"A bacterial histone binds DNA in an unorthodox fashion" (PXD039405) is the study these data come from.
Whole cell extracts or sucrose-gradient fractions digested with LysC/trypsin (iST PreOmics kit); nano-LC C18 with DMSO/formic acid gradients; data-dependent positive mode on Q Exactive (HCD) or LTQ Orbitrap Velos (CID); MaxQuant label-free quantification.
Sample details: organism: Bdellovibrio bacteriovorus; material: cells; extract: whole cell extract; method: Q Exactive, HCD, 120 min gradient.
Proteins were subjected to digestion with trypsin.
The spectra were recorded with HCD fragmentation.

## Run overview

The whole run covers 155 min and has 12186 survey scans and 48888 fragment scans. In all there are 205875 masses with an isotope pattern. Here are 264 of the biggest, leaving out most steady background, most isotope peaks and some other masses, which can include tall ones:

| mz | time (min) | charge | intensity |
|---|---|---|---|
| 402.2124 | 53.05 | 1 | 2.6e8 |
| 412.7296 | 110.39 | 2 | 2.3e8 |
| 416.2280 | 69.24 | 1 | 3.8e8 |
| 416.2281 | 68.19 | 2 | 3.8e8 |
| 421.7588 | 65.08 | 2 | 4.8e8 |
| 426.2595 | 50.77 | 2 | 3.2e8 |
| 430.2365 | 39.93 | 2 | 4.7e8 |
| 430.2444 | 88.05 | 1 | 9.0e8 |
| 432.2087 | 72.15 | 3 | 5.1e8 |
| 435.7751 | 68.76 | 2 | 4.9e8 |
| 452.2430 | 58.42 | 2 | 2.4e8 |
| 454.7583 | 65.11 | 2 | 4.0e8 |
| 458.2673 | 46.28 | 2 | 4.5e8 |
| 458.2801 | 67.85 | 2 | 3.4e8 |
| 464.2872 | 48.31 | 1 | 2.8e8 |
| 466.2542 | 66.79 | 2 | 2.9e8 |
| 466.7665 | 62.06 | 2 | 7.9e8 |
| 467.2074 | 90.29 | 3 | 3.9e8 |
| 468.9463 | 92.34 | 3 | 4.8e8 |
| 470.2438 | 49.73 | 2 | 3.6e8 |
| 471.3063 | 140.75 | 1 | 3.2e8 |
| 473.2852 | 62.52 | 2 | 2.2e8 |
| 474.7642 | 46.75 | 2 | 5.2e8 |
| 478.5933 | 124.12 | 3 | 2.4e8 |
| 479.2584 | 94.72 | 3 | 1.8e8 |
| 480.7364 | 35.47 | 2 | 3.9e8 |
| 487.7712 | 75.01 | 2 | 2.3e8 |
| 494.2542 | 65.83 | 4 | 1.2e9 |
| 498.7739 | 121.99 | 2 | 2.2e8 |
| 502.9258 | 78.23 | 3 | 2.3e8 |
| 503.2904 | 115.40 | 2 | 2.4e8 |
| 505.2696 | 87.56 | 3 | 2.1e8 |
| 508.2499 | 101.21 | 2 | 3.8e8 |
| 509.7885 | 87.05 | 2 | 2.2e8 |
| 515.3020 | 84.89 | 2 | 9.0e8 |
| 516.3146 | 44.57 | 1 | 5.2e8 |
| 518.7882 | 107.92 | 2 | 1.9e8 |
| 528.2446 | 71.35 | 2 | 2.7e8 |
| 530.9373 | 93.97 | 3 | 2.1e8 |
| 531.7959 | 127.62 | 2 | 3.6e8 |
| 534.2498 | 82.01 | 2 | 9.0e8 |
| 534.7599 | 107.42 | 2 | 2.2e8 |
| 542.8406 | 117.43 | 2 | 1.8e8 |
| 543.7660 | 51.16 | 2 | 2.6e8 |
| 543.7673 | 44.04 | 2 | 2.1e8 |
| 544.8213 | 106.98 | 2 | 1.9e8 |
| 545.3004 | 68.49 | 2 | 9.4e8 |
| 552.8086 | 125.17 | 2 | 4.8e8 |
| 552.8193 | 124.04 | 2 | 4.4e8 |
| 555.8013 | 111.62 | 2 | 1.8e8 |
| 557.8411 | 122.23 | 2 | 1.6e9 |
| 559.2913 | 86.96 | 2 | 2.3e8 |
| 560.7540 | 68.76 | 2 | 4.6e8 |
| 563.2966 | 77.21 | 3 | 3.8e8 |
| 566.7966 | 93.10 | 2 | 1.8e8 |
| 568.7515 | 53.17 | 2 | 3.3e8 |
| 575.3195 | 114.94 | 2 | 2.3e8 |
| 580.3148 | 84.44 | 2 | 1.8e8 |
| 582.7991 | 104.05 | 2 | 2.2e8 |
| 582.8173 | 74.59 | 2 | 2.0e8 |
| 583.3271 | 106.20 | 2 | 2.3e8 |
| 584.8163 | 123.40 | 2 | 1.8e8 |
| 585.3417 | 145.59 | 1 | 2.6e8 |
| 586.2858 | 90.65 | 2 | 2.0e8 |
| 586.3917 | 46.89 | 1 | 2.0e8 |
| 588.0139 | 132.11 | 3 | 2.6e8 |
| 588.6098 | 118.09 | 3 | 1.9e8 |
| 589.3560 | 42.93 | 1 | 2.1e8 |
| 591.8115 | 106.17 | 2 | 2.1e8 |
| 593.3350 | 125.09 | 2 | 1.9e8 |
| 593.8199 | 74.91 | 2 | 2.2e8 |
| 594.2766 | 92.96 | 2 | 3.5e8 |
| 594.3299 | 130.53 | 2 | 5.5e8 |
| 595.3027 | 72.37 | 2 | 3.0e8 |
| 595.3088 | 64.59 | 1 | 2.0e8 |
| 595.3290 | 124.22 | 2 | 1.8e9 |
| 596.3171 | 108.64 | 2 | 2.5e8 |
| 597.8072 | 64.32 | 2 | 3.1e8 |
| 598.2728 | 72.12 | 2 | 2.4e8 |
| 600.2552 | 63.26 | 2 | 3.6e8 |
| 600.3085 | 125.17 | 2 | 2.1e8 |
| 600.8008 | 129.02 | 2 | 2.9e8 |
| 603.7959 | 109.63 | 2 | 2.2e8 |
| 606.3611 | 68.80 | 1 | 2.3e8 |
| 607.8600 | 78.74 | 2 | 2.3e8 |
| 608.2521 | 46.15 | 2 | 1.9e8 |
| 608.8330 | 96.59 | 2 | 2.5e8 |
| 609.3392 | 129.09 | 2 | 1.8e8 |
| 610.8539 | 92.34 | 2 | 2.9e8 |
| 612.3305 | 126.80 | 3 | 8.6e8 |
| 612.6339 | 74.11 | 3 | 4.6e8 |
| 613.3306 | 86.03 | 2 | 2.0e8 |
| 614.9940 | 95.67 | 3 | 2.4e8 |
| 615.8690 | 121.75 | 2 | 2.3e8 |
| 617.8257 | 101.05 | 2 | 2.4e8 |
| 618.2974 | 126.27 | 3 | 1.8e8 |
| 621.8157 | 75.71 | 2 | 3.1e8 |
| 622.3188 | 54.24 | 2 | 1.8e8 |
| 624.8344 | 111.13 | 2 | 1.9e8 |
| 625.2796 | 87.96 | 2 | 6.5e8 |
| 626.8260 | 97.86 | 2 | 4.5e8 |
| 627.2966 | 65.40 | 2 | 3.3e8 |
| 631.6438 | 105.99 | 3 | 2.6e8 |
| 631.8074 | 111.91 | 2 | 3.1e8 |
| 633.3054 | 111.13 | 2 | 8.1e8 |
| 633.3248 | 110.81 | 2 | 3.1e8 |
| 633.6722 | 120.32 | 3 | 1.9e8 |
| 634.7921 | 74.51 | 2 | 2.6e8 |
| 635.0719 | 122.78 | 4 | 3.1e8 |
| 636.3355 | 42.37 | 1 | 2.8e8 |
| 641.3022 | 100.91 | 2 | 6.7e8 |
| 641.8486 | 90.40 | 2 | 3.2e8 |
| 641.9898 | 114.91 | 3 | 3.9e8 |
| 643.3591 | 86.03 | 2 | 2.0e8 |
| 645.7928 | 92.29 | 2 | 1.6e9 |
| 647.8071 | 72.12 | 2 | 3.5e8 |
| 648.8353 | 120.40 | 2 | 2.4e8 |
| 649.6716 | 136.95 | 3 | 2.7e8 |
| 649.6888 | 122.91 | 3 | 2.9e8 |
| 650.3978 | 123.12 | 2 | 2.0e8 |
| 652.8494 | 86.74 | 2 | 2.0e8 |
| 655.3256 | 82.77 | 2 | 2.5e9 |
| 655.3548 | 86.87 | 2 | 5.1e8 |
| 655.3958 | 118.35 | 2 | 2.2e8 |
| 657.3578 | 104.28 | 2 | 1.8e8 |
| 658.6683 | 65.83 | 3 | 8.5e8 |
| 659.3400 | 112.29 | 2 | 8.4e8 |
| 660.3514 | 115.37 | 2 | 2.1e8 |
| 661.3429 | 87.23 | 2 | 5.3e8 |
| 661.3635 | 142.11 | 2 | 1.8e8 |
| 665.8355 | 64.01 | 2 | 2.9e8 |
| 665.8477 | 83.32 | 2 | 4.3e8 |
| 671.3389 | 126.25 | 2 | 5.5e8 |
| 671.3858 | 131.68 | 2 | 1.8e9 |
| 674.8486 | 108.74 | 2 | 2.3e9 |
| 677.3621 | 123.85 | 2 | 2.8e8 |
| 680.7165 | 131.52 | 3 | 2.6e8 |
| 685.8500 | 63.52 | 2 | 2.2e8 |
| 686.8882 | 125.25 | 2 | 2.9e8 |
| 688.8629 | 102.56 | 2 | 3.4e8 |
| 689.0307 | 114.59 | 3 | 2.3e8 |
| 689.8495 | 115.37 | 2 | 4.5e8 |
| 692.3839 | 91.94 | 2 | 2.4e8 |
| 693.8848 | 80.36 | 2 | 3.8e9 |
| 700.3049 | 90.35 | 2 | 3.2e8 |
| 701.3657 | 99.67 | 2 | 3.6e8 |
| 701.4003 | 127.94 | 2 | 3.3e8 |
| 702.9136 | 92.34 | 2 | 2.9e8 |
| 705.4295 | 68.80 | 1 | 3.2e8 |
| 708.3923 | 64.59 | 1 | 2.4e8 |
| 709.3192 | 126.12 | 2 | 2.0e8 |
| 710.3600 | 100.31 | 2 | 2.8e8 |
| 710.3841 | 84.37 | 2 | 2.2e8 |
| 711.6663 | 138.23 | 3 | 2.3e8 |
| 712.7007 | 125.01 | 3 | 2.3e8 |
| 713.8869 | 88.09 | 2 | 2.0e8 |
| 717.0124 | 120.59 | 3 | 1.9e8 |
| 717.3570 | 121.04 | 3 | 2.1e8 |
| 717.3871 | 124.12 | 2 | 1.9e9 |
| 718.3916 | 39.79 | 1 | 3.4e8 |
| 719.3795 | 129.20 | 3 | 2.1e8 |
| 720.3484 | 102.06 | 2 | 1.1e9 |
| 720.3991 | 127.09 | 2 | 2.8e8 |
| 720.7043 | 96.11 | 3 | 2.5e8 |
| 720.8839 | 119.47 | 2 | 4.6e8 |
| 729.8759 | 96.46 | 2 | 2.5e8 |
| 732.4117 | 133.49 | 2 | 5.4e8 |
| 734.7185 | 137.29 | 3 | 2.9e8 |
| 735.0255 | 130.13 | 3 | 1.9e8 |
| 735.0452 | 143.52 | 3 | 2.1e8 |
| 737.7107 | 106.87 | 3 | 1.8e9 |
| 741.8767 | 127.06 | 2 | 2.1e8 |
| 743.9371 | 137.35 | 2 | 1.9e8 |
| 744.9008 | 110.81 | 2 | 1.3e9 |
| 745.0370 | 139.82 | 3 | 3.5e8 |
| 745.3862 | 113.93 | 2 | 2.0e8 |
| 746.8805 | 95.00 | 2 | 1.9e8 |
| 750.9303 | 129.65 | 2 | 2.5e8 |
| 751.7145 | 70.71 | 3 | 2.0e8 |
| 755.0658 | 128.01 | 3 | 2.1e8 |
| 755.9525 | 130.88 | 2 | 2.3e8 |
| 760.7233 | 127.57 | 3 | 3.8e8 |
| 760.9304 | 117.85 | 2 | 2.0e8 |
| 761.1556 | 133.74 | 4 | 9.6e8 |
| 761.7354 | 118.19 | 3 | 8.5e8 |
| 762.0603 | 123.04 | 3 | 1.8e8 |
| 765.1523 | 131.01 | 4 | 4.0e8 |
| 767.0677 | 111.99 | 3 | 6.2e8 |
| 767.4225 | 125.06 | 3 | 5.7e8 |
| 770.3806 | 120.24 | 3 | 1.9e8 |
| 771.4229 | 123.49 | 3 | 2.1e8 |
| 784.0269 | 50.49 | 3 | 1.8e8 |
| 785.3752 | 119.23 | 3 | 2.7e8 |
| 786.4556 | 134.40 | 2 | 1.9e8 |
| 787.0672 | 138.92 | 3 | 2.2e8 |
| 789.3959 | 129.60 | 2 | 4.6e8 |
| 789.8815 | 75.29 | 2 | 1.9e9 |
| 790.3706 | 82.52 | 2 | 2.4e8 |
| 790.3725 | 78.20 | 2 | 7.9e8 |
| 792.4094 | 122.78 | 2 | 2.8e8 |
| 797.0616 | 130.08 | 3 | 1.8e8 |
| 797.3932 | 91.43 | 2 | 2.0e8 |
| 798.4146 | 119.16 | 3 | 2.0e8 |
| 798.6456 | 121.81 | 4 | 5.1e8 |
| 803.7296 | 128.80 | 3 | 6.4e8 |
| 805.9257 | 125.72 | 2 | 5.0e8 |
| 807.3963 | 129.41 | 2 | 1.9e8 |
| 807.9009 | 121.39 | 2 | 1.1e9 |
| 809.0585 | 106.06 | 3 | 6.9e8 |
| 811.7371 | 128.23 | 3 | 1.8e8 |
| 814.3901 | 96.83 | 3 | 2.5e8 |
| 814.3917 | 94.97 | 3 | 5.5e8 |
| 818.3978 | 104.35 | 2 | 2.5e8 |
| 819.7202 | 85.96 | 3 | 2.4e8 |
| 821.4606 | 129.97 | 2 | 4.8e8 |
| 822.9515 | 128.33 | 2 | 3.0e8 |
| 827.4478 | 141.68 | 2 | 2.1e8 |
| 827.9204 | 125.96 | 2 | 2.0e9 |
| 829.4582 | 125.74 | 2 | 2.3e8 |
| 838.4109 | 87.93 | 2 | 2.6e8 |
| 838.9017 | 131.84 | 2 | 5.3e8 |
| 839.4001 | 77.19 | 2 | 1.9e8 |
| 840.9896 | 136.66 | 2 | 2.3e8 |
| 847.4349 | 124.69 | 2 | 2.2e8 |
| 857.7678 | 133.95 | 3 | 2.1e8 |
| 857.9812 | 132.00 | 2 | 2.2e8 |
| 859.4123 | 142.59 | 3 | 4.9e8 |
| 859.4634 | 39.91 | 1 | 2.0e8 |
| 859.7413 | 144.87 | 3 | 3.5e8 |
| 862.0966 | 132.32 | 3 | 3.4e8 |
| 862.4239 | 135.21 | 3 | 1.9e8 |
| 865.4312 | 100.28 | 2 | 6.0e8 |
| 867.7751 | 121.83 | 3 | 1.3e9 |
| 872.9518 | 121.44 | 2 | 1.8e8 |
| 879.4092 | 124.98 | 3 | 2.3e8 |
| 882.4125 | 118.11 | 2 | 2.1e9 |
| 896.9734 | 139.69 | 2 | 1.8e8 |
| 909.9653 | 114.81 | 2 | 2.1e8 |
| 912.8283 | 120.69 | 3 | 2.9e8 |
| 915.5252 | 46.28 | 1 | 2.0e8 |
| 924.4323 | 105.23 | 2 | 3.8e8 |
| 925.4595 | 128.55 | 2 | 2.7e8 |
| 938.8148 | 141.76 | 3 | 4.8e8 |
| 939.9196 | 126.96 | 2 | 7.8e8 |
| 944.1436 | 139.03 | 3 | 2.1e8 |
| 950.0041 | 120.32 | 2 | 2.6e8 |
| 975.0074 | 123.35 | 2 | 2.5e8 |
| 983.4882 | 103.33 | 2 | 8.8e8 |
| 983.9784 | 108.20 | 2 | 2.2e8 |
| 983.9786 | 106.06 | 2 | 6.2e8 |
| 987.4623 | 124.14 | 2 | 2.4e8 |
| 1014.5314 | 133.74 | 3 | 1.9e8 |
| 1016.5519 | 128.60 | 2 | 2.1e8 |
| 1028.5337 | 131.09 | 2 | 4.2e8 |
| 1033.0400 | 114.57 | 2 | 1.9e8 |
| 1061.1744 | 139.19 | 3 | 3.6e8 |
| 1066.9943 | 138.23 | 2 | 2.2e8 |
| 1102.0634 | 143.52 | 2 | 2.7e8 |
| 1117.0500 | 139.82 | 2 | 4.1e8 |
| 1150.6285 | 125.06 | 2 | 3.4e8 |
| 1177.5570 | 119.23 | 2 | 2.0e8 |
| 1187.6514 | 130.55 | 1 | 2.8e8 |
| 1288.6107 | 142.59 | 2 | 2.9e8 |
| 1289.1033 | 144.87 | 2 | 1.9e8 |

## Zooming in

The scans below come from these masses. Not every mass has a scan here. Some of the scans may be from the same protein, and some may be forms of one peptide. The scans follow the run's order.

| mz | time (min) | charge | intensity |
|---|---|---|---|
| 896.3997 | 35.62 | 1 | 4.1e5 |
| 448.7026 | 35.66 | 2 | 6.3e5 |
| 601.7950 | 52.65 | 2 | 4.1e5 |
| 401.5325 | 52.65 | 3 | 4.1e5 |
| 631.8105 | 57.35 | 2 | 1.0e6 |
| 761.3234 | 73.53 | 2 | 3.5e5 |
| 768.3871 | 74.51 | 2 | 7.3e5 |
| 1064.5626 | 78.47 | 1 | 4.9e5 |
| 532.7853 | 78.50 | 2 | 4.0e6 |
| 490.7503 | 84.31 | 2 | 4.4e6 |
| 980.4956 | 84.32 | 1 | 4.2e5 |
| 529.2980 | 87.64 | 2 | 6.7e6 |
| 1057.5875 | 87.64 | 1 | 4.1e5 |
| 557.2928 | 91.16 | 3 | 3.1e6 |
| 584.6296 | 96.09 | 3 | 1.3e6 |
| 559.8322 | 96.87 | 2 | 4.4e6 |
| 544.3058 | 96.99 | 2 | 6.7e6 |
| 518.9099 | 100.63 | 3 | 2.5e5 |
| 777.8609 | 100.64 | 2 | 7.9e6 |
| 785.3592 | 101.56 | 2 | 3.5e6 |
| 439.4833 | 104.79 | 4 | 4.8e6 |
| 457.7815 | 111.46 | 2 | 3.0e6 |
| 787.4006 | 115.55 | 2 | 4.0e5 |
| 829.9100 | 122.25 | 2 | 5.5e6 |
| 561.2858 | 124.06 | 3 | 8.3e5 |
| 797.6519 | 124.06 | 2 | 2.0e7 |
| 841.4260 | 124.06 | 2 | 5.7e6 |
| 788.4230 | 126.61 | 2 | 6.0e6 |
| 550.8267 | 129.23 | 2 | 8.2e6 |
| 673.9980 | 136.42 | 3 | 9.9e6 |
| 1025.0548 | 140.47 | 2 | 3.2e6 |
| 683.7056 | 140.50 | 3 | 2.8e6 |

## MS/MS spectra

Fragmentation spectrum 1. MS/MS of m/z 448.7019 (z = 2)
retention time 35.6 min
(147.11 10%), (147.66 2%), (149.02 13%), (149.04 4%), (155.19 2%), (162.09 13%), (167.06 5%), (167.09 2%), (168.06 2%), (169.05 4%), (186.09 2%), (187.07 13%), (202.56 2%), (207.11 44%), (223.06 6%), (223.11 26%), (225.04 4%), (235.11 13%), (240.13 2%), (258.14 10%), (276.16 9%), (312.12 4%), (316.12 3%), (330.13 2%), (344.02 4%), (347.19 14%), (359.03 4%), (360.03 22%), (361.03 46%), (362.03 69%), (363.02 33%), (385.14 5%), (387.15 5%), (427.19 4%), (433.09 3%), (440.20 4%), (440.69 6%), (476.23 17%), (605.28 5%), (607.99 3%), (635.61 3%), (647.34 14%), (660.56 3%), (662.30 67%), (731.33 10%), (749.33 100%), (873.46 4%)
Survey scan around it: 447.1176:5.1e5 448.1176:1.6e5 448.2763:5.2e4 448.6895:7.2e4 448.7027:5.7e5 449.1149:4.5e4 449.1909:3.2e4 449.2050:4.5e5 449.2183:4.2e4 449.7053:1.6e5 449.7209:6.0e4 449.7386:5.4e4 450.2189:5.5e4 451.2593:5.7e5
Proposed peptide: FSGEEAEK
Estimated confidence: 0.99
Next best: nothing close
Explained peaks: y1 (147.11), int. GE (187.07), a2 (207.11), b2 (235.11), y2-H2O (258.14), y2 (276.16), int. EEA-H2O (312.12), int. GEE (316.12), int. EEA (330.13), y3 (347.19), int. GEEA (387.15), y4 (476.23), y5 (605.28), y6 (662.30), y7 (749.33)

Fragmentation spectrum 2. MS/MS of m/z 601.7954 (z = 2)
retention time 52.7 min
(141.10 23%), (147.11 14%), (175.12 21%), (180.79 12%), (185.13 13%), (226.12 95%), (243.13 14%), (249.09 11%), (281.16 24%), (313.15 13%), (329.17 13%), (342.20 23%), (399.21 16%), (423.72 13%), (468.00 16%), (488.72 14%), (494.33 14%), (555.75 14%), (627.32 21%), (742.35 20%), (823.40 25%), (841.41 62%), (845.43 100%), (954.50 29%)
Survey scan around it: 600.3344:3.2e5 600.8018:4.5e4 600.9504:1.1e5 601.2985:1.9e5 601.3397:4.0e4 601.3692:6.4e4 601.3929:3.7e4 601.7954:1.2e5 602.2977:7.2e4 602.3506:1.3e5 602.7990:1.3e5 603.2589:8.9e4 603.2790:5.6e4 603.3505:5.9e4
Proposed peptide: M[Oxidation]TIVDEVHSR
Estimated confidence: 0.99
Next best: nothing close
Explained peaks: y1 (175.12), b2 (249.09), y3 (399.21), y5 (627.32), y6 (742.35), y7-H2O (823.40), y7 (841.41), y8 (954.50)

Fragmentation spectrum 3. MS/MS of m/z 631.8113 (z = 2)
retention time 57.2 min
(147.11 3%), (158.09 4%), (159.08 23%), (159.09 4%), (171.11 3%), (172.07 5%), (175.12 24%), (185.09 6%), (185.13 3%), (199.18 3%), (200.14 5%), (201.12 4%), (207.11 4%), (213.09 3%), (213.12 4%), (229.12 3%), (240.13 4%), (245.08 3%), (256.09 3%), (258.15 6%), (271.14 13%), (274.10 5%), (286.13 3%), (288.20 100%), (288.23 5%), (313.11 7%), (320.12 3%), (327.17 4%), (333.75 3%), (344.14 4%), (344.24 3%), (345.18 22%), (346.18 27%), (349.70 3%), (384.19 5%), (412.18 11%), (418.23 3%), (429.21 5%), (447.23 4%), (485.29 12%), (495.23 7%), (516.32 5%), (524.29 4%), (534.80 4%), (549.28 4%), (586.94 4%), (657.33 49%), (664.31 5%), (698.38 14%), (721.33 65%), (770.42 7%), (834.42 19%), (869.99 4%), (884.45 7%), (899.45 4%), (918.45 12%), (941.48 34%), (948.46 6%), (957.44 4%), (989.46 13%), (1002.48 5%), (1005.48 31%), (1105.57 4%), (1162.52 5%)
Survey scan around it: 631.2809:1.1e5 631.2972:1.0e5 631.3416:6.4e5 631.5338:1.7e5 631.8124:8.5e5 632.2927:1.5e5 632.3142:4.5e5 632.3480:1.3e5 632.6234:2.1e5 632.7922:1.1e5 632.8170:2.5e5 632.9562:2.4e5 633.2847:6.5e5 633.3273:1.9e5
Proposed peptide: SAVGNIGDM[Oxidation]QVR
Estimated confidence: 0.99
Next best: nothing close
Explained peaks: y1-NH3 (158.09), b2 (159.08), y1 (175.12), b3-H2O (240.13), b3 (258.15), int. VGN (271.14), b5-NH3 (412.18), b5 (429.21), y4-CH4SO (485.29), b6-H2O (524.29), y4 (549.28), y6-CH4SO (657.33), y5 (664.31), y6 (721.33), y7-CH4SO (770.42), y7 (834.42), y9-CH4SO (941.48), y8 (948.46), y9 (1005.48)

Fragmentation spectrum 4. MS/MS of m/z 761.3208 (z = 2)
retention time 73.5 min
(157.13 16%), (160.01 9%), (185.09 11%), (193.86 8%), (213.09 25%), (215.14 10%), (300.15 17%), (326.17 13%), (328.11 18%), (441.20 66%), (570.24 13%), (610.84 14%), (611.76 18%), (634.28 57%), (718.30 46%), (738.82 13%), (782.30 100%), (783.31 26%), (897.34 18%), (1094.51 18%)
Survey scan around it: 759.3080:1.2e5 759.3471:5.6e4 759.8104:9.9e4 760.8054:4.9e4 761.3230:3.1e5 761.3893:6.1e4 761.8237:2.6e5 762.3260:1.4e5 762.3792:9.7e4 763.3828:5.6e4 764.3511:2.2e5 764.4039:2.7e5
Proposed peptide: LADPDLDPDEM[Oxidation]M[Oxidation]K
Estimated confidence: 0.90
Next best: nothing close
Explained peaks: a2 (157.13), b3 (300.15), int. PDL (326.17), int. DPD (328.11), int. DPDL (441.20), y10++ (611.76), y6-CH4SO (718.30), y6 (782.30), y7 (897.34)

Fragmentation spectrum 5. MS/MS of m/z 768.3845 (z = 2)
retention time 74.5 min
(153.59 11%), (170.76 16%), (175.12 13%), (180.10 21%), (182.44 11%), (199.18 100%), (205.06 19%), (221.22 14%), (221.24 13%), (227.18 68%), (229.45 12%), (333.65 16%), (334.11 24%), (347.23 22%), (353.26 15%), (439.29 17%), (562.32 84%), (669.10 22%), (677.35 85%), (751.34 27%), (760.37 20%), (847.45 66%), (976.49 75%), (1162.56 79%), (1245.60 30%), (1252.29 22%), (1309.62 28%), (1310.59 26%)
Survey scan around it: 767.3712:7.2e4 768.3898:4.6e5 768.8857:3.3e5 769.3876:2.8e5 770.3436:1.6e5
Proposed peptide: IIM[Oxidation]GEEGIDGGTISK
Estimated confidence: 0.99
Next best: nothing close
Explained peaks: a2 (199.18), int. M[Oxidation]G (205.06), b2 (227.18), int. M[Oxidation]GE (334.11), y3 (347.23), y6 (562.32), y7 (677.35), y9 (847.45), y10 (976.49), y12 (1162.56), y13-CH4SO (1245.60)

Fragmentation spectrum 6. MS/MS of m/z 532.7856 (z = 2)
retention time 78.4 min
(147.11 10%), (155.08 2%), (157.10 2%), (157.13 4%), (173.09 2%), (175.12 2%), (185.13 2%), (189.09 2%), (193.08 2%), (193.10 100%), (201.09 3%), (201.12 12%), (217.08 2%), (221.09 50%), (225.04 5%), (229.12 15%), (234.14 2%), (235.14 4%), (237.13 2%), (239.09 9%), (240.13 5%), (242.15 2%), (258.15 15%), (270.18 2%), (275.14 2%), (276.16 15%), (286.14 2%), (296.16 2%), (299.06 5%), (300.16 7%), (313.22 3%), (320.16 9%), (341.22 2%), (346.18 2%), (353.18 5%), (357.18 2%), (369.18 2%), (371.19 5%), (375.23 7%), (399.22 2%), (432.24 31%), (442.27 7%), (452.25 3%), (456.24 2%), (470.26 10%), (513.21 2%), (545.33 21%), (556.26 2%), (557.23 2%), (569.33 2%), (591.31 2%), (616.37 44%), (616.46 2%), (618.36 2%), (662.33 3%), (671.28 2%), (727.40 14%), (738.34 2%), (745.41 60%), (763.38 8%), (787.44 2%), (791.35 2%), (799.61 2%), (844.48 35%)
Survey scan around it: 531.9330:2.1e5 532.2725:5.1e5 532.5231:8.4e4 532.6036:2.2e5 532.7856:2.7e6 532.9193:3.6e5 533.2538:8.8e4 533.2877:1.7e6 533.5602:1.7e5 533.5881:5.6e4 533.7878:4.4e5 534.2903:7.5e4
Proposed peptide: GYVEALGVEK
Estimated confidence: 0.99
Next best: nothing close
Explained peaks: y1 (147.11), int. GV (157.10), int. AL-CO (157.13), int. EA-CO (173.09), int. AL (185.13), a2 (193.10), int. EA (201.09), int. VE-CO (201.12), b2 (221.09), int. VE (229.12), int. ALG (242.15), y2-H2O (258.15), int. LGV (270.18), y2 (276.16), int. VEA (300.16), b3 (320.16), int. ALGV (341.22), int. EALG (371.19), y3 (375.23), y4 (432.24), y5 (545.33), y6 (616.37), y7-H2O (727.40), y7 (745.41), y8 (844.48)

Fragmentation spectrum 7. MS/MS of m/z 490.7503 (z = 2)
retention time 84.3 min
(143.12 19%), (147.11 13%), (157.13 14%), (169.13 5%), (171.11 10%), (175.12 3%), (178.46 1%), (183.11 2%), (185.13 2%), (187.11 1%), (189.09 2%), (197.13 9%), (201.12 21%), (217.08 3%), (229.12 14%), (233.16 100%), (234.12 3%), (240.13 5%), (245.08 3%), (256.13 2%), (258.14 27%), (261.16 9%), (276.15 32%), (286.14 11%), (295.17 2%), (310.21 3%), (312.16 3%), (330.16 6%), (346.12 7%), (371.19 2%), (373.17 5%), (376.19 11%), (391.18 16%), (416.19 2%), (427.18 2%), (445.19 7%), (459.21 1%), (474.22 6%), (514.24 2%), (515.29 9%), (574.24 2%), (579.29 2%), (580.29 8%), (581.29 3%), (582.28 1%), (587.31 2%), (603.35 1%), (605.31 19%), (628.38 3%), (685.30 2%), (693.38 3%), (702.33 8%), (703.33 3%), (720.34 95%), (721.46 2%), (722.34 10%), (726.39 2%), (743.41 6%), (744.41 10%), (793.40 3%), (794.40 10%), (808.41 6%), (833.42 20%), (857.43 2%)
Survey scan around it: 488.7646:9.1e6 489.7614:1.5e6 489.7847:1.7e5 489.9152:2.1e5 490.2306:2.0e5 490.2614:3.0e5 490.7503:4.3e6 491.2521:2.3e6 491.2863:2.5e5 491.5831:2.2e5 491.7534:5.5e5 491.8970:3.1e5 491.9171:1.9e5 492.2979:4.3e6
Proposed peptide: FIDLTDEK
Estimated confidence: 0.99
Next best: nothing close
Explained peaks: y1 (147.11), int. TD-CO (189.09), int. ID-CO (201.12), int. TD (217.08), int. ID (229.12), a2 (233.16), int. DE (245.08), y2-H2O (258.14), b2 (261.16), y2 (276.15), int. DLT-H2O (312.16), int. DLT (330.16), int. TDE (346.12), y3-H2O (373.17), b3 (376.19), y3 (391.18), int. DLTD (445.19), int. LTDE (459.21), y4-H2O (474.22), y5-H2O (587.31), y5 (605.31), y6-H2O (702.33), y6 (720.34), y7 (833.42)

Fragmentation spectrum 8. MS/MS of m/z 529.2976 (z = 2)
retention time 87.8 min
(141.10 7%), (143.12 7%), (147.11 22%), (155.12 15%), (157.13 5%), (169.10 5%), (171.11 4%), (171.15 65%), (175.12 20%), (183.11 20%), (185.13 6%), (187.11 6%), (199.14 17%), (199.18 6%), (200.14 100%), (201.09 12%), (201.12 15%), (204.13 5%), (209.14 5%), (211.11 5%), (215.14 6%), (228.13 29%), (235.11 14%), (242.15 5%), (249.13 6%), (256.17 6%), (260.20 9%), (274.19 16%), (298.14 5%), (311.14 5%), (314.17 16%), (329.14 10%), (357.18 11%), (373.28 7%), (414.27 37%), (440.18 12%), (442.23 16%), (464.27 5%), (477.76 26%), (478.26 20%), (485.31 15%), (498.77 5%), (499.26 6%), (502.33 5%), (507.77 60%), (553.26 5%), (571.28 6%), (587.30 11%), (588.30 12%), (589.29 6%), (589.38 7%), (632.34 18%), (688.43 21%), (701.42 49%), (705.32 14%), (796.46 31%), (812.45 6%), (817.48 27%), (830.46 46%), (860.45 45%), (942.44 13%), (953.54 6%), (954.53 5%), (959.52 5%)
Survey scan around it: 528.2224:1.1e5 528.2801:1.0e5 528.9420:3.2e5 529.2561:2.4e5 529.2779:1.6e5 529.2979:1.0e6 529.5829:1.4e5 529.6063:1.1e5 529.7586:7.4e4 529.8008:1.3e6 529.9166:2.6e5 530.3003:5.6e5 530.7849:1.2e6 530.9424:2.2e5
Proposed peptide: NLEGAAELIK
Estimated confidence: 0.99
Next best: nothing close
Explained peaks: y1 (147.11), a2 (200.14), b2-NH3 (211.11), b2 (228.13), y2 (260.20), int. AEL (314.17), int. EGAA (329.14), b3 (357.18), y3 (373.28), y4 (502.33), y7 (701.42), y8-H2O (812.45), y8 (830.46)

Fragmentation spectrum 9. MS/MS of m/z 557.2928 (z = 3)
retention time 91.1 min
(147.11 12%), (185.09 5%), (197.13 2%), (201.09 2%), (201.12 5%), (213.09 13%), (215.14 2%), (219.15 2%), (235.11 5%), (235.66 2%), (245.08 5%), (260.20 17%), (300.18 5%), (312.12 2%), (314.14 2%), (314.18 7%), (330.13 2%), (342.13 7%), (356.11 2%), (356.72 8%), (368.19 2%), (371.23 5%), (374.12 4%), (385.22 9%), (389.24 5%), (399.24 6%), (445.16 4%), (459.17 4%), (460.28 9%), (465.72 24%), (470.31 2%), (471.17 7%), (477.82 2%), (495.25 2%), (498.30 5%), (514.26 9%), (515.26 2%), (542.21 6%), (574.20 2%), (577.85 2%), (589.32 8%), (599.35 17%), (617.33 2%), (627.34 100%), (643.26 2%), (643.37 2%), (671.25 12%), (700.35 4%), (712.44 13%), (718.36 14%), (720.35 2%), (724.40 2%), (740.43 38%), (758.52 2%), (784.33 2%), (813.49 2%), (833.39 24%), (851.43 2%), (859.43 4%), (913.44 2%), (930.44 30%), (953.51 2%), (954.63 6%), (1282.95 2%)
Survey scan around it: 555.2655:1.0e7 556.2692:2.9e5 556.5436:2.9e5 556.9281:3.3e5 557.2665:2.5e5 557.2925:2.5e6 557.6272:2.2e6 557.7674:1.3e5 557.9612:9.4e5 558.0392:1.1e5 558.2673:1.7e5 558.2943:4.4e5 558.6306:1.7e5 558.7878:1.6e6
Proposed peptide: IDRIEIPDEEAEIK
Estimated confidence: 0.99
Next best: nothing close
Explained peaks: y1 (147.11), int. PD-CO (185.09), int. EA (201.09), a2 (201.12), int. PD (213.09), int. DE (245.08), y2 (260.20), int. EEA-H2O (312.12), b5++ (314.18), int. EEA (330.13), int. PDE (342.13), int. DEE-H2O (356.11), b3-NH3 (368.19), int. DEE (374.12), b3 (385.22), y3 (389.24), int. RIE (399.24), int. DEEA (445.16), int. EEAE (459.17), y4 (460.28), y8++ (465.72), a4 (470.31), int. PDEE (471.17), b4 (498.30), int. DRIE (514.26), int. PDEEA (542.21), y5 (589.32), a5 (599.35), b5 (627.34), int. PDEEAE (671.25), y6-H2O (700.35), a6 (712.44), y6 (718.36), b6 (740.43), y7 (833.39), y8 (930.44)

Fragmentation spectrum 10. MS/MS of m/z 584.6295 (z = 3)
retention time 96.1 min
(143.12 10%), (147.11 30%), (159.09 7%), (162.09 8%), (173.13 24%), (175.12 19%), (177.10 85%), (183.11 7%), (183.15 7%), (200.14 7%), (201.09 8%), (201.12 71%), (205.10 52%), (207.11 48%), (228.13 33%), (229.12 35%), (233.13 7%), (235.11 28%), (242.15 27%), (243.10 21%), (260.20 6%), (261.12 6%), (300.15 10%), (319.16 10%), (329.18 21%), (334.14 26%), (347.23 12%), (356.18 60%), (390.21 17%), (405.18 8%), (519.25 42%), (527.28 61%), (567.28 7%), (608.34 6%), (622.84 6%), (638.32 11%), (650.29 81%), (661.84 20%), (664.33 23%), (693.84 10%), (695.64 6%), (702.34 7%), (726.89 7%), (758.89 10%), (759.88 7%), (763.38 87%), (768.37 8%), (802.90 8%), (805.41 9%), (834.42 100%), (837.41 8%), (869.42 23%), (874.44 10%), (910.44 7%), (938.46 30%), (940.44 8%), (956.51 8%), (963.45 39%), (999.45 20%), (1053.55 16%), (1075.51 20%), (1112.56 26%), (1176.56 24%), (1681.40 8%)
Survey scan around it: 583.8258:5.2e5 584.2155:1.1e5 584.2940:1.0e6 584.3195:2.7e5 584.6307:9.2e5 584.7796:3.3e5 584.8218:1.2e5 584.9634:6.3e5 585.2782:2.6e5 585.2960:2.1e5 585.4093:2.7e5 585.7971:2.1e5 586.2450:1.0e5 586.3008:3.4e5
Proposed peptide: FSLQVTHTDDM[Oxidation]ISLK via the M+1 peak
Estimated confidence: 0.99
Next best: nothing close
Explained peaks: y1 (147.11), a2 (207.11), b2 (235.11), y2 (260.20), y3 (347.23), y11++ (638.32), y12-NH3++ (693.84), y13-CH4SO++ (726.89), y13++ (758.89), y8 (938.46), y9 (1075.51), y10-CH4SO (1112.56), y10 (1176.56)

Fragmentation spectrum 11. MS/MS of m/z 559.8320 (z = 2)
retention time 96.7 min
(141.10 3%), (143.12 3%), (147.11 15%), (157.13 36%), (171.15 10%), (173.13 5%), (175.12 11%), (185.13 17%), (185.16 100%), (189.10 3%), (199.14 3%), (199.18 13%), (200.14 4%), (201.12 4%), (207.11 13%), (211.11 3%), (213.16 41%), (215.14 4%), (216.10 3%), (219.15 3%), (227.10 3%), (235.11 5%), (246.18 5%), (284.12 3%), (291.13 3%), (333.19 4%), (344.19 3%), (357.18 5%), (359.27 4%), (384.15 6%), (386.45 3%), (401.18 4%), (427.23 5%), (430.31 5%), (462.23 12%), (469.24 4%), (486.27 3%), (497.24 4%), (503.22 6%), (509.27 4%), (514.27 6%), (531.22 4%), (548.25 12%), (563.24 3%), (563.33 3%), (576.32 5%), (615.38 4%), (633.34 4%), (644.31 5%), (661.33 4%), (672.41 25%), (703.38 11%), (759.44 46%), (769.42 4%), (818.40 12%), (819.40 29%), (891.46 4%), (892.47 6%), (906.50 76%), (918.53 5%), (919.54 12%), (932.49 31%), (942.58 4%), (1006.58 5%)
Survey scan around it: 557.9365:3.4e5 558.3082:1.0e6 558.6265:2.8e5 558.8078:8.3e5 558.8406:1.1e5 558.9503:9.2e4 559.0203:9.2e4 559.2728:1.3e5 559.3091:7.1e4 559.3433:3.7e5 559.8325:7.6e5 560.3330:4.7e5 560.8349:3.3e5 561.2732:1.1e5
Proposed peptide: LVFSGANALVK
Estimated confidence: 0.99
Next best: nothing close
Explained peaks: y1 (147.11), a2 (185.16), int. FS-CO (207.11), b2 (213.16), int. SGA (216.10), int. FS (235.11), y2 (246.18), y3 (359.27), y4 (430.31), b5-H2O (486.27), y6 (615.38), y7 (672.41), y8 (759.44), y9 (906.50)
Another precursor seems to contribute: AILDQLEGTR [z=2] - y1 (175.12), b2 (185.13), y3 (333.19), y4 (462.23), y6 (703.38), y7 (818.40)

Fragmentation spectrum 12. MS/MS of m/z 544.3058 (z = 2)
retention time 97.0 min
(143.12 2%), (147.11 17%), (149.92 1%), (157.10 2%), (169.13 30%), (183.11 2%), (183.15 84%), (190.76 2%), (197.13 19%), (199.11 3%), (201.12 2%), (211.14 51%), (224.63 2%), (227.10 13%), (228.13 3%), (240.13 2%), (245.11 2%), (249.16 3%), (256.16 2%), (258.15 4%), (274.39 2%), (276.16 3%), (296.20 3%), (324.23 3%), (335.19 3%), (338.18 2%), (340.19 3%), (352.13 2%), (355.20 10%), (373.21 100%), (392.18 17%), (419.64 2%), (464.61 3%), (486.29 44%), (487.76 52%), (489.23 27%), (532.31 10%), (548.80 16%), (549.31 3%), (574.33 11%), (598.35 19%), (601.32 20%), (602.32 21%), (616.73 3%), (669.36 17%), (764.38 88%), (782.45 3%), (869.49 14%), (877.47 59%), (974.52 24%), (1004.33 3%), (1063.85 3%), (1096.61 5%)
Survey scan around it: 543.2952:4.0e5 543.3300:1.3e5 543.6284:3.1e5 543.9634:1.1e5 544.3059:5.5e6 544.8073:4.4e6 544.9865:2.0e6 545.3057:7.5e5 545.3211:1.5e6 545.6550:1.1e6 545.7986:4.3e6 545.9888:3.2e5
Proposed peptide: LPLYDLPEK
Estimated confidence: 0.99
Next best: nothing close
Explained peaks: y1 (147.11), a2 (183.15), int. PE-CO (199.11), b2 (211.14), int. PE (227.10), y2-H2O (258.15), y2 (276.16), b3 (324.23), int. LPE (340.19), y3-H2O (355.20), y3 (373.21), int. LYD (392.18), y4 (486.29), y8++ (487.76), int. PLYD (489.23), a5 (574.33), y5 (601.32), b5 (602.32), y6 (764.38), y7 (877.47), y8 (974.52)
Another precursor seems to contribute: AGLPVVGAVSIHGGLASK [z=3] - y6 (532.31), y7 (669.36), y8 (782.45), y9 (869.49), y12 (1096.61)

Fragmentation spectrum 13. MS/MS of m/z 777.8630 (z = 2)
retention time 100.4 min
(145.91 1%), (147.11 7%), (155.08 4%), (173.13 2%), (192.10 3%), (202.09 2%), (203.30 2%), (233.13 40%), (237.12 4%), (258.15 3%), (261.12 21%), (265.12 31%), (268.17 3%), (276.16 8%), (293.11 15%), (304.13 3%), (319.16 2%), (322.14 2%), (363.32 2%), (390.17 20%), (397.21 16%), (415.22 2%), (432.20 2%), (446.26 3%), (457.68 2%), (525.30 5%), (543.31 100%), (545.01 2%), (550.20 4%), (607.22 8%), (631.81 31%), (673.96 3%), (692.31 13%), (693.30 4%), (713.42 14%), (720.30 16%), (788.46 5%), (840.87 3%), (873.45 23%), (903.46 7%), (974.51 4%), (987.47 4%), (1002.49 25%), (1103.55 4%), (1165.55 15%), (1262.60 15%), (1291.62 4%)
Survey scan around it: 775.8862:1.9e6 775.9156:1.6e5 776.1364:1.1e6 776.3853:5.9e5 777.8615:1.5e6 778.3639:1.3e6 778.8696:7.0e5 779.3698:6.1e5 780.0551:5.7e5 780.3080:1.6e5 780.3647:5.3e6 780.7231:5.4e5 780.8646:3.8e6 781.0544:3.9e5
Proposed peptide: YEPYEC[Carbamidomethyl]GIPGIEK
Estimated confidence: 0.99
Next best: nothing close
Explained peaks: y1 (147.11), int. PG (155.08), int. PY-CO (233.13), y2-H2O (258.15), int. PY (261.12), a2 (265.12), int. GIP (268.17), y2 (276.16), b2 (293.11), b3 (390.17), int. PGIE (397.21), y4 (446.26), y5-H2O (525.30), y5 (543.31), int. PYEC[Carbamidomethyl] (550.20), int. PYEC[Carbamidomethyl]G (607.22), y11++ (631.81), y7 (713.42), int. PYEC[Carbamidomethyl]GI (720.30), y8 (873.45), y9 (1002.49), y10 (1165.55), y11 (1262.60)

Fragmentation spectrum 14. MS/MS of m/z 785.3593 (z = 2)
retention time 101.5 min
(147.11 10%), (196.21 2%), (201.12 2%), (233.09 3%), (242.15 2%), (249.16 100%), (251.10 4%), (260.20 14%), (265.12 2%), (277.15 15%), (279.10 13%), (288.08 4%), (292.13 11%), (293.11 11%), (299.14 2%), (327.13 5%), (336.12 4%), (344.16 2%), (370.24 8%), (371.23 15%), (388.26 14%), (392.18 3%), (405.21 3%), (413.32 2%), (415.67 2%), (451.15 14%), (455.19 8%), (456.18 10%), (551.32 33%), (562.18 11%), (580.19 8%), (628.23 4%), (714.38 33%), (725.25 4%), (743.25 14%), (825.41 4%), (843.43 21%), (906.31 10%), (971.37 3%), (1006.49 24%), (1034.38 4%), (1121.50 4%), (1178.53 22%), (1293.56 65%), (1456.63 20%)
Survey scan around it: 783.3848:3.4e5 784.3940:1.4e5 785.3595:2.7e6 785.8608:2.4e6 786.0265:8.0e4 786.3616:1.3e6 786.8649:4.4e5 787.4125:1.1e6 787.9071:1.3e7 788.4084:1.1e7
Proposed peptide: IYDGDYEYYQLK
Estimated confidence: 0.99
Next best: nothing close
Explained peaks: y1 (147.11), int. QL (242.15), a2 (249.16), int. YD-CO (251.10), y2 (260.20), int. YE-CO (265.12), b2 (277.15), int. YD (279.10), int. DGD (288.08), int. YQ (292.13), int. YE (293.11), int. YY-CO (299.14), int. YY (327.13), int. YDG (336.12), y3-H2O (370.24), y3-NH3 (371.23), y3 (388.26), b3 (392.18), int. YQL (405.21), int. YDGD (451.15), int. YYQ (455.19), y4 (551.32), y5 (714.38), y6-H2O (825.41), y6 (843.43), y7 (1006.49), y8 (1121.50), y9 (1178.53), y10 (1293.56), y11 (1456.63)

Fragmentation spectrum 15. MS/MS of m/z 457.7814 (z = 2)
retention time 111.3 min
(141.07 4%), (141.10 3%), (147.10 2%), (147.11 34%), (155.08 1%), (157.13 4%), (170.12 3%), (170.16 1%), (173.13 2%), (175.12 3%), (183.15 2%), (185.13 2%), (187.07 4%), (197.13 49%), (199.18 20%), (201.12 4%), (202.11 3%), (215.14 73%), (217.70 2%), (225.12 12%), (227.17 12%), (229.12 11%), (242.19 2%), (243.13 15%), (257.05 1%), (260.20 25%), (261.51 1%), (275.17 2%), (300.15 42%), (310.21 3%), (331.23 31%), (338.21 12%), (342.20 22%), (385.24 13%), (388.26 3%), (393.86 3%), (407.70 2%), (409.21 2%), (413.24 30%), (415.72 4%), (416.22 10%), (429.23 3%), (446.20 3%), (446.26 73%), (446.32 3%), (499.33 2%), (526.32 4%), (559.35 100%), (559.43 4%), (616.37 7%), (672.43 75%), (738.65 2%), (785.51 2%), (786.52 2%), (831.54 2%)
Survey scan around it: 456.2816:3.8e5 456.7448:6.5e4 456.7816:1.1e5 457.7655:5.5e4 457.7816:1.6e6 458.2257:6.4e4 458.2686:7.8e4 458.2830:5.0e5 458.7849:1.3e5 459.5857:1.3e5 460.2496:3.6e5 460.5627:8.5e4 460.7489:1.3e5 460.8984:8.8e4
Proposed peptide: ELLLDAIK
Estimated confidence: 0.99
Next best: nothing close
Explained peaks: y1 (147.11), int. AI-CO (157.13), int. AI (185.13), int. DA (187.07), int. LL-CO (199.18), int. LD-CO (201.12), a2 (215.14), b2-H2O (225.12), int. LL (227.17), int. LD (229.12), y2-H2O (242.19), b2 (243.13), y2 (260.20), int. LDA (300.15), y3 (331.23), b3-H2O (338.21), int. LLD (342.20), int. LLDA (413.24), y4-NH3 (429.23), y4 (446.26), y5 (559.35), y6 (672.43), y7 (785.51)

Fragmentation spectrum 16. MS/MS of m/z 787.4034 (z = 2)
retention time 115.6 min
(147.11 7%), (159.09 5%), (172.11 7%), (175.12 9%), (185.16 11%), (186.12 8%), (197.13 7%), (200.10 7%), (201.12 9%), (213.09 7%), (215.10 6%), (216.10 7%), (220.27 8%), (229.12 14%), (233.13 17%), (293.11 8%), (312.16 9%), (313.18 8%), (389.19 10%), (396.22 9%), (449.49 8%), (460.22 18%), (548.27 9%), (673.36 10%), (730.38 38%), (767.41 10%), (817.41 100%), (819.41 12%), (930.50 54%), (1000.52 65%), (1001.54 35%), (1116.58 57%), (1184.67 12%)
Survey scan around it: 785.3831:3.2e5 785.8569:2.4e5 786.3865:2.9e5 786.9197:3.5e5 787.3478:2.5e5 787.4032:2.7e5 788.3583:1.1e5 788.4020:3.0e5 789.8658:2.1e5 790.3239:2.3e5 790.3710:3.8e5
Proposed peptide: LDTQWLSGAAINER
Estimated confidence: 0.99
Next best: nothing close
Explained peaks: imm W (159.09), y1 (175.12), int. GAA (200.10), a2 (201.12), int. SGA (216.10), b2 (229.12), b3-H2O (312.16), y6 (673.36), y7 (730.38), y8 (817.41), y9 (930.50), y10 (1116.58)

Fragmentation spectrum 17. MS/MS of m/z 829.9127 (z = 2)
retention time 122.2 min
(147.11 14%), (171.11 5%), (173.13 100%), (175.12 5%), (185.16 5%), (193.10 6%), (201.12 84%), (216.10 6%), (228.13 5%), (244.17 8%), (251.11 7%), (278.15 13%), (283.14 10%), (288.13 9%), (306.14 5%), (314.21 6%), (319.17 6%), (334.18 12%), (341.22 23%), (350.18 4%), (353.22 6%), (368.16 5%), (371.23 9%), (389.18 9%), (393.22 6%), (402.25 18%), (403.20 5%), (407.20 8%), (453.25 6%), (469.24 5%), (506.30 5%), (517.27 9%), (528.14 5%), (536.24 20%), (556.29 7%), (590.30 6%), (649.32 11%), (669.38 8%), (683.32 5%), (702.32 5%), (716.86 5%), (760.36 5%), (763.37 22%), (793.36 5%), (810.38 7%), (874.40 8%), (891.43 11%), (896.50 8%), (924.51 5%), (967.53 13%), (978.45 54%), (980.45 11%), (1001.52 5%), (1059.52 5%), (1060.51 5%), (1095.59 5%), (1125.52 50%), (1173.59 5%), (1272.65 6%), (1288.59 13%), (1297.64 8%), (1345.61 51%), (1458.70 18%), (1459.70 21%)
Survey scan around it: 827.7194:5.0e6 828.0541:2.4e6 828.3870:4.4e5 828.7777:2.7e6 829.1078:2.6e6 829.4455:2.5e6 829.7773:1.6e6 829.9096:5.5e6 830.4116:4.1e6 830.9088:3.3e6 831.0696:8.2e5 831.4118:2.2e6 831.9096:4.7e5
Proposed peptide: TVIGYFSQNIEEMK
Estimated confidence: 0.99
Next best: nothing close
Explained peaks: y1 (147.11), int. IG (171.11), a2 (173.13), b2 (201.12), int. SQ (216.10), int. NI (228.13), y2 (278.15), b3 (314.21), int. IGY (334.18), b4-H2O (353.22), int. GYF (368.16), b4 (371.23), y3-H2O (389.18), y3 (407.20), y4 (536.24), y5 (649.32), y6 (763.37), y7-NH3 (874.40), y7 (891.43), y8 (978.45), y9 (1125.52), y10 (1288.59), y11 (1345.61), y12 (1458.70), y12 13C (1459.70)
Another precursor seems to contribute: FSESDQANILYFAR [z=2] - y1 (175.12), y3 (393.22), y4 (556.29), y7 (896.50), y8 (967.53), y9 (1095.59)

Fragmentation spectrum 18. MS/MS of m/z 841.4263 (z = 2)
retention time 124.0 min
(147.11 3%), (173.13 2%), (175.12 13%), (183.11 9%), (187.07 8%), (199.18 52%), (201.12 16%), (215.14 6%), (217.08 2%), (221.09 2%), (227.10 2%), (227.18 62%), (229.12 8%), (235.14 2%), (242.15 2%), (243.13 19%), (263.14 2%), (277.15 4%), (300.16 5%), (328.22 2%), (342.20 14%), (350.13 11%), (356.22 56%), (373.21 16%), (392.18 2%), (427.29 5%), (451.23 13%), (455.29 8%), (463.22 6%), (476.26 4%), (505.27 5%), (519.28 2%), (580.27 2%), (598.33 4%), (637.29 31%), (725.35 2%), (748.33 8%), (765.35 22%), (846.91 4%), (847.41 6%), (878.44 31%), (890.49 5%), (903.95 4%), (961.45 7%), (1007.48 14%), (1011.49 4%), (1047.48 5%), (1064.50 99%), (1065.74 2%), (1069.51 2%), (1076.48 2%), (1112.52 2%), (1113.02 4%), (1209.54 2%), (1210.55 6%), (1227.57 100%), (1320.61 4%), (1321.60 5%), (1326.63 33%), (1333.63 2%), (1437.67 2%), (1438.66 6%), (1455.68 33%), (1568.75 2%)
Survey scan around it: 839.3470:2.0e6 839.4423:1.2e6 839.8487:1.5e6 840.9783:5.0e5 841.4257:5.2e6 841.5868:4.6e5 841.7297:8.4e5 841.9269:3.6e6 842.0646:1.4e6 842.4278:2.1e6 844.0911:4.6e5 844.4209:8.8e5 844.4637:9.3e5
Proposed peptide: ILEVYGELQGEFER
Estimated confidence: 0.99
Next best: nothing close
Explained peaks: y1 (175.12), int. GE (187.07), a2 (199.18), int. EV-CO (201.12), int. LE-CO (215.14), int. YG (221.09), b2 (227.18), int. EV (229.12), int. VY-CO (235.14), int. LQ (242.15), int. LE (243.13), int. VY (263.14), int. GEL (300.16), a3 (328.22), int. LEV (342.20), int. YGE (350.13), b3 (356.22), int. EVY (392.18), a4 (427.29), y3 (451.23), b4 (455.29), int. YGEL (463.22), int. LEVY (505.27), y4 (580.27), y5 (637.29), y6-NH3 (748.33), y6 (765.35), y7 (878.44), y8 (1007.48), y9-NH3 (1047.48), y9 (1064.50), y10 (1227.57), y11 (1326.63), y12-H2O (1437.67), y12-NH3 (1438.66), y12 (1455.68)

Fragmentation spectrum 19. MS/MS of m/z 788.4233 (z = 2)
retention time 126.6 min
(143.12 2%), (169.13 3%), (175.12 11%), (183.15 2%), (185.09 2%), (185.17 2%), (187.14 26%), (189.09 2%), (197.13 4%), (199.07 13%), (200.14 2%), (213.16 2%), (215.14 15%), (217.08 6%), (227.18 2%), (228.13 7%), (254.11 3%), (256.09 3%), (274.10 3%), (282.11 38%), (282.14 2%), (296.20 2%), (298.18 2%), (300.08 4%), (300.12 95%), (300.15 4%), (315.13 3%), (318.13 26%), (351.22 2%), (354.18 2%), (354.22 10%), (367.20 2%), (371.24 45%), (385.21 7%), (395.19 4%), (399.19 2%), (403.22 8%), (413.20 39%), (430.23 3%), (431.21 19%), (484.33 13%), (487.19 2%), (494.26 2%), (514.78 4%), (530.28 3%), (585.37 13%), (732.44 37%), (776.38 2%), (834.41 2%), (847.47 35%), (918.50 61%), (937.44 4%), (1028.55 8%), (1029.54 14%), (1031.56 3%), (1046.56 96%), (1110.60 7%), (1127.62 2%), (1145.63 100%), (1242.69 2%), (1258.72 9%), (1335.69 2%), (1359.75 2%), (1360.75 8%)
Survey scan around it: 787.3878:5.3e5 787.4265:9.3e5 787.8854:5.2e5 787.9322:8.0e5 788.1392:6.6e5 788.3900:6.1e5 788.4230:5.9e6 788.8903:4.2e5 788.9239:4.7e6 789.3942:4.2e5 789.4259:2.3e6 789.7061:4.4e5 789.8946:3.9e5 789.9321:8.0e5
Proposed peptide: DTTIVQADFTLPVR
Estimated confidence: 0.99
Next best: nothing close
Explained peaks: int. PV-CO (169.13), y1 (175.12), int. IV-CO (185.17), int. TI-CO (187.14), a2 (189.09), int. PV (197.13), b2-H2O (199.07), int. VQ-CO (200.14), int. IV (213.16), int. TI (215.14), b2 (217.08), int. VQ (228.13), b3-H2O (300.12), int. QAD (315.13), b3 (318.13), y3-NH3 (354.22), y3 (371.24), a4 (403.22), b4-H2O (413.20), b4 (431.21), y4 (484.33), y9-H2O++ (514.78), y5 (585.37), y6 (732.44), y7 (847.47), y8 (918.50), y9-H2O (1028.55), y9-NH3 (1029.54), y9 (1046.56), y10-H2O (1127.62), y10 (1145.63), y11 (1258.72)

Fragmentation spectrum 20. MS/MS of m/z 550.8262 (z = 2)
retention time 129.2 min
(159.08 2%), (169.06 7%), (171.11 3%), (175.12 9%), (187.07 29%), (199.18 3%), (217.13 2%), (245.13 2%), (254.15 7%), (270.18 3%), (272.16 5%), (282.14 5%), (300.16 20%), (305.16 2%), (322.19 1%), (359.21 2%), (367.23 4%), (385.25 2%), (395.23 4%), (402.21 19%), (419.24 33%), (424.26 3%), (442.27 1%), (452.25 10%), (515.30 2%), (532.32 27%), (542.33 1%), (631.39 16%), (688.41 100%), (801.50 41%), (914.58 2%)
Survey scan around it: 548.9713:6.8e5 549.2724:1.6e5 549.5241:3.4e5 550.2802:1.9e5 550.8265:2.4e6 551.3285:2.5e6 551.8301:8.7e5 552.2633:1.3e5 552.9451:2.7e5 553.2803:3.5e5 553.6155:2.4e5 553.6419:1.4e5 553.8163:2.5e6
Proposed peptide: EGLLGVIPFR
Estimated confidence: 0.99
Next best: nothing close
Explained peaks: a2 (159.08), b2-H2O (169.06), int. GL (171.11), y1 (175.12), b2 (187.07), int. PF-CO (217.13), int. PF (245.13), int. LGV (270.18), a3 (272.16), b3-H2O (282.14), b3 (300.16), y2-NH3 (305.16), y2 (322.19), int. GVIP (367.23), b4-H2O (395.23), y3-NH3 (402.21), y3 (419.24), b5-H2O (452.25), y4-NH3 (515.30), y4 (532.32), y5 (631.39), y6 (688.41), y7 (801.50), y8 (914.58)

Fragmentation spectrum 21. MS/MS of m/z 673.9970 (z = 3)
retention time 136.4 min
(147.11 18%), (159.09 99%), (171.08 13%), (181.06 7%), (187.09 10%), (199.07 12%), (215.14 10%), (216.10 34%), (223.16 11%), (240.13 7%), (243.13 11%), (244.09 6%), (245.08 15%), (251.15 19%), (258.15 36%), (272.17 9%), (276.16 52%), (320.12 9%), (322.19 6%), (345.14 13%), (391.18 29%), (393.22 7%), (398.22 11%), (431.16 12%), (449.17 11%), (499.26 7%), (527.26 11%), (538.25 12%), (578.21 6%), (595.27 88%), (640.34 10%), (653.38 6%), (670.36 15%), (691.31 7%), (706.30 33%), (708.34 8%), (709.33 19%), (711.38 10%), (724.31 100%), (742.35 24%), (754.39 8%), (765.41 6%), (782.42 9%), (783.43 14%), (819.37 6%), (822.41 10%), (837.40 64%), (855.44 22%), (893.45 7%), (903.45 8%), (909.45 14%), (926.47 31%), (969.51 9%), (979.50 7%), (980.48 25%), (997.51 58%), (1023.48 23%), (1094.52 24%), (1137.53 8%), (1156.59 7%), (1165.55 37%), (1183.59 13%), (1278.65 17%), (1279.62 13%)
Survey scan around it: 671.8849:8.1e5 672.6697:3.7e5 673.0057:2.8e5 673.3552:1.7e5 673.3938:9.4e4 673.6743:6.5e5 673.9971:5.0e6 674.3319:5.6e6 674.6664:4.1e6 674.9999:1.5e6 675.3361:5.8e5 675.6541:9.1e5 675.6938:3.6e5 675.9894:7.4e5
Proposed peptide: TNEFLHLAAWLEGFDEK
Estimated confidence: 0.99
Next best: nothing close
Explained peaks: y1 (147.11), imm W (159.09), y3-H2O++ (187.09), b2-NH3 (199.07), int. LE-CO (215.14), b2 (216.10), int. LH-CO (223.16), int. LE (243.13), int. NE (244.09), int. DE (245.08), int. LH (251.15), y2-H2O (258.15), y2 (276.16), int. GFD (320.12), int. HLA (322.19), b3 (345.14), y3 (391.18), int. HLAA (393.22), int. FLH (398.22), int. EGFD (449.17), b9++ (499.26), int. EFLH (527.26), y4 (538.25), y5 (595.27), y6-H2O (706.30), y12++ (708.34), y6 (724.31), b6 (742.35), y7 (837.40), b7 (855.44), b8-NH3 (909.45), b8 (926.47), b9-H2O (979.50), b9-NH3 (980.48), b9 (997.51), y8 (1023.48), y9 (1094.52), y10 (1165.55), b10 (1183.59)
Another precursor seems to contribute: LGDHATNIAEDVIFAFTGK [z=3] - y6 (670.36), b7 (709.33), y7 (783.43), b8 (822.41), b9 (893.45)

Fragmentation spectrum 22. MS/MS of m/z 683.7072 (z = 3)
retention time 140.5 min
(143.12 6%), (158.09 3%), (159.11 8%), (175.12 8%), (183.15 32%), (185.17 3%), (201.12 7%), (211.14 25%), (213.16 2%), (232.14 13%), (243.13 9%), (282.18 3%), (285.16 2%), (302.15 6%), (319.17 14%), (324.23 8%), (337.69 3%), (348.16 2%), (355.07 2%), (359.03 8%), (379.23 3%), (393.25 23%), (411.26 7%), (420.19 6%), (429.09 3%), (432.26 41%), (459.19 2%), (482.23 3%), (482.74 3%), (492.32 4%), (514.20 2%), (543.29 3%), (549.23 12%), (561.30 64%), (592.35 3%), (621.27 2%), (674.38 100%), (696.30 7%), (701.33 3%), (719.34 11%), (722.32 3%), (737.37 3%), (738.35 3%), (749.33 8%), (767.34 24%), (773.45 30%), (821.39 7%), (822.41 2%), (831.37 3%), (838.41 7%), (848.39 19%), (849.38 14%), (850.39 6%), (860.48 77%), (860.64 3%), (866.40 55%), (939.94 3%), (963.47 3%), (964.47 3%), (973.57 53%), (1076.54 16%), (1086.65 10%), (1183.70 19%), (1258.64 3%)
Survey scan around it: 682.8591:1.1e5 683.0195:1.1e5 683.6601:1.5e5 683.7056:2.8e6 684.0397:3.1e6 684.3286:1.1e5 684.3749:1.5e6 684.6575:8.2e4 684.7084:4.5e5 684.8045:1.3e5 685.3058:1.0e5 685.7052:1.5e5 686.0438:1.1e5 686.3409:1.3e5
Proposed peptide: FGSQEFAVPILSVIEISGR
Estimated confidence: 0.99
Next best: nothing close
Explained peaks: y1-NH3 (158.09), y1 (175.12), int. PI-CO (183.15), int. VI-CO (185.17), int. LS (201.12), int. PI (211.14), int. VI (213.16), y2 (232.14), int. IE (243.13), y3-NH3 (302.15), y3 (319.17), int. PIL (324.23), y6++ (337.69), int. EFA (348.16), int. PILS (411.26), b4 (420.19), y4 (432.26), y5-H2O (543.29), b5 (549.23), y5 (561.30), y11++ (592.35), y6 (674.38), b6 (696.30), b7-H2O (749.33), b7 (767.34), y7 (773.45), a8 (838.41), b8-H2O (848.39), b8-NH3 (849.38), y8 (860.48), b8 (866.40), b9 (963.47), b9 13C (964.47), y9 (973.57), b10 (1076.54), y10 (1086.65), y11 (1183.70), b12-H2O (1258.64)

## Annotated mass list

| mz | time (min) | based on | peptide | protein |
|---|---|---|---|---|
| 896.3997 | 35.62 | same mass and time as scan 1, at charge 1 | FSGEEAEK | ABC transporter, ATP-binding protein (Q6MN48) |
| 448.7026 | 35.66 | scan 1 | FSGEEAEK | ABC transporter, ATP-binding protein (Q6MN48) |
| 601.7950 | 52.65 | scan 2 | M[Oxidation]TIVDEVHSR | ABC transporter, ATP-binding protein (Q6MN48) |
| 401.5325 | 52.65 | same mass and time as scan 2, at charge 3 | M[Oxidation]TIVDEVHSR | ABC transporter, ATP-binding protein (Q6MN48) |
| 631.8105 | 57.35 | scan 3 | SAVGNIGDM[Oxidation]QVR | ABC transporter, ATP-binding protein (Q6MN48) |
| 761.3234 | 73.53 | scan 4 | LADPDLDPDEM[Oxidation]M[Oxidation]K | ABC transporter, ATP-binding protein (Q6MN48) |
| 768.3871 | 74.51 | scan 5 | IIM[Oxidation]GEEGIDGGTISK | ABC transporter, ATP-binding protein (Q6MN48) |
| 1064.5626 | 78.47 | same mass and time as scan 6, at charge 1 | GYVEALGVEK | cheW |
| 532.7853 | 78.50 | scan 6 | GYVEALGVEK | cheW |
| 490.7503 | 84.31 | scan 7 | FIDLTDEK | cheW |
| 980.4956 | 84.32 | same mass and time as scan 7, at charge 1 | FIDLTDEK | cheW |
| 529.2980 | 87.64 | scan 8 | NLEGAAELIK | cheW |
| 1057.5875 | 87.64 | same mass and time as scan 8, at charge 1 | NLEGAAELIK | cheW |
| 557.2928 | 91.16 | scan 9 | IDRIEIPDEEAEIK | ABC transporter, ATP-binding protein (Q6MN48) |
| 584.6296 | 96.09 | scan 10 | FSLQVTHTDDM[Oxidation]ISLK via the M+1 peak | cheW |
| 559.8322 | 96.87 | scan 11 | LVFSGANALVK | ABC transporter, ATP-binding protein (Q6MN48) |
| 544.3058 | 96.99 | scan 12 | LPLYDLPEK | cheW |
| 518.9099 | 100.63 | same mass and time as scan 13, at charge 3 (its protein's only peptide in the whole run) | YEPYEC[Carbamidomethyl]GIPGIEK | nuoA (rests on one peptide) |
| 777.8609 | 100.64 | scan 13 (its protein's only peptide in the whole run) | YEPYEC[Carbamidomethyl]GIPGIEK | nuoA (rests on one peptide) |
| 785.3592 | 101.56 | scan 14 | IYDGDYEYYQLK | ABC transporter, ATP-binding protein (Q6MN48) |
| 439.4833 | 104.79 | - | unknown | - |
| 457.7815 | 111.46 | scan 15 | ELLLDAIK | ABC transporter, ATP-binding protein (Q6MN48) |
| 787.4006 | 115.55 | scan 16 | LDTQWLSGAAINER | HTTM domain-containing protein (Q6MJA7) |
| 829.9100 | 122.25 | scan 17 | TVIGYFSQNIEEMK | ABC transporter, ATP-binding protein (Q6MN48) |
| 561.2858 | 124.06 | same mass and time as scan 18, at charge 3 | ILEVYGELQGEFER | ABC transporter, ATP-binding protein (Q6MN48) |
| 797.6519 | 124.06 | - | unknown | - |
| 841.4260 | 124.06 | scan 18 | ILEVYGELQGEFER | ABC transporter, ATP-binding protein (Q6MN48) |
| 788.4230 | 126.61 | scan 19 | DTTIVQADFTLPVR | HTTM domain-containing protein (Q6MJA7) |
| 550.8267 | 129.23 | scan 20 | EGLLGVIPFR | cheW |
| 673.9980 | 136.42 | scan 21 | TNEFLHLAAWLEGFDEK | cheW |
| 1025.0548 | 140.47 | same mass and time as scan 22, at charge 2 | FGSQEFAVPILSVIEISGR | cheW |
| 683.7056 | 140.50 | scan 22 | FGSQEFAVPILSVIEISGR | cheW |

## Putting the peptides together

- Scans 1, 2, 3, 4, 5, 9, 11, 14, 15, 17 and 18: 11 peptides of ABC transporter, ATP-binding protein (Bd1414, Q6MN48). These scans cover residues 46-60, 64-77, 87-98, 106-132, 299-312, 344-354, 410-419, 437-444, 485-492 and 525-536 of its 543 residues.
- Scans 6, 7, 8, 10, 12, 20, 21 and 22: 8 peptides of Chemotaxis protein (cheW, Q6MQA0). These scans cover residues 28-35, 57-73, 76-85, 92-101, 128-155, 157-166 and 200-214 of its 254 residues.
- Scans 16 and 19: 2 peptides of HTTM domain-containing protein (Bd2874, Q6MJA7). These scans cover residues 156-169 and 349-362 of its 407 residues.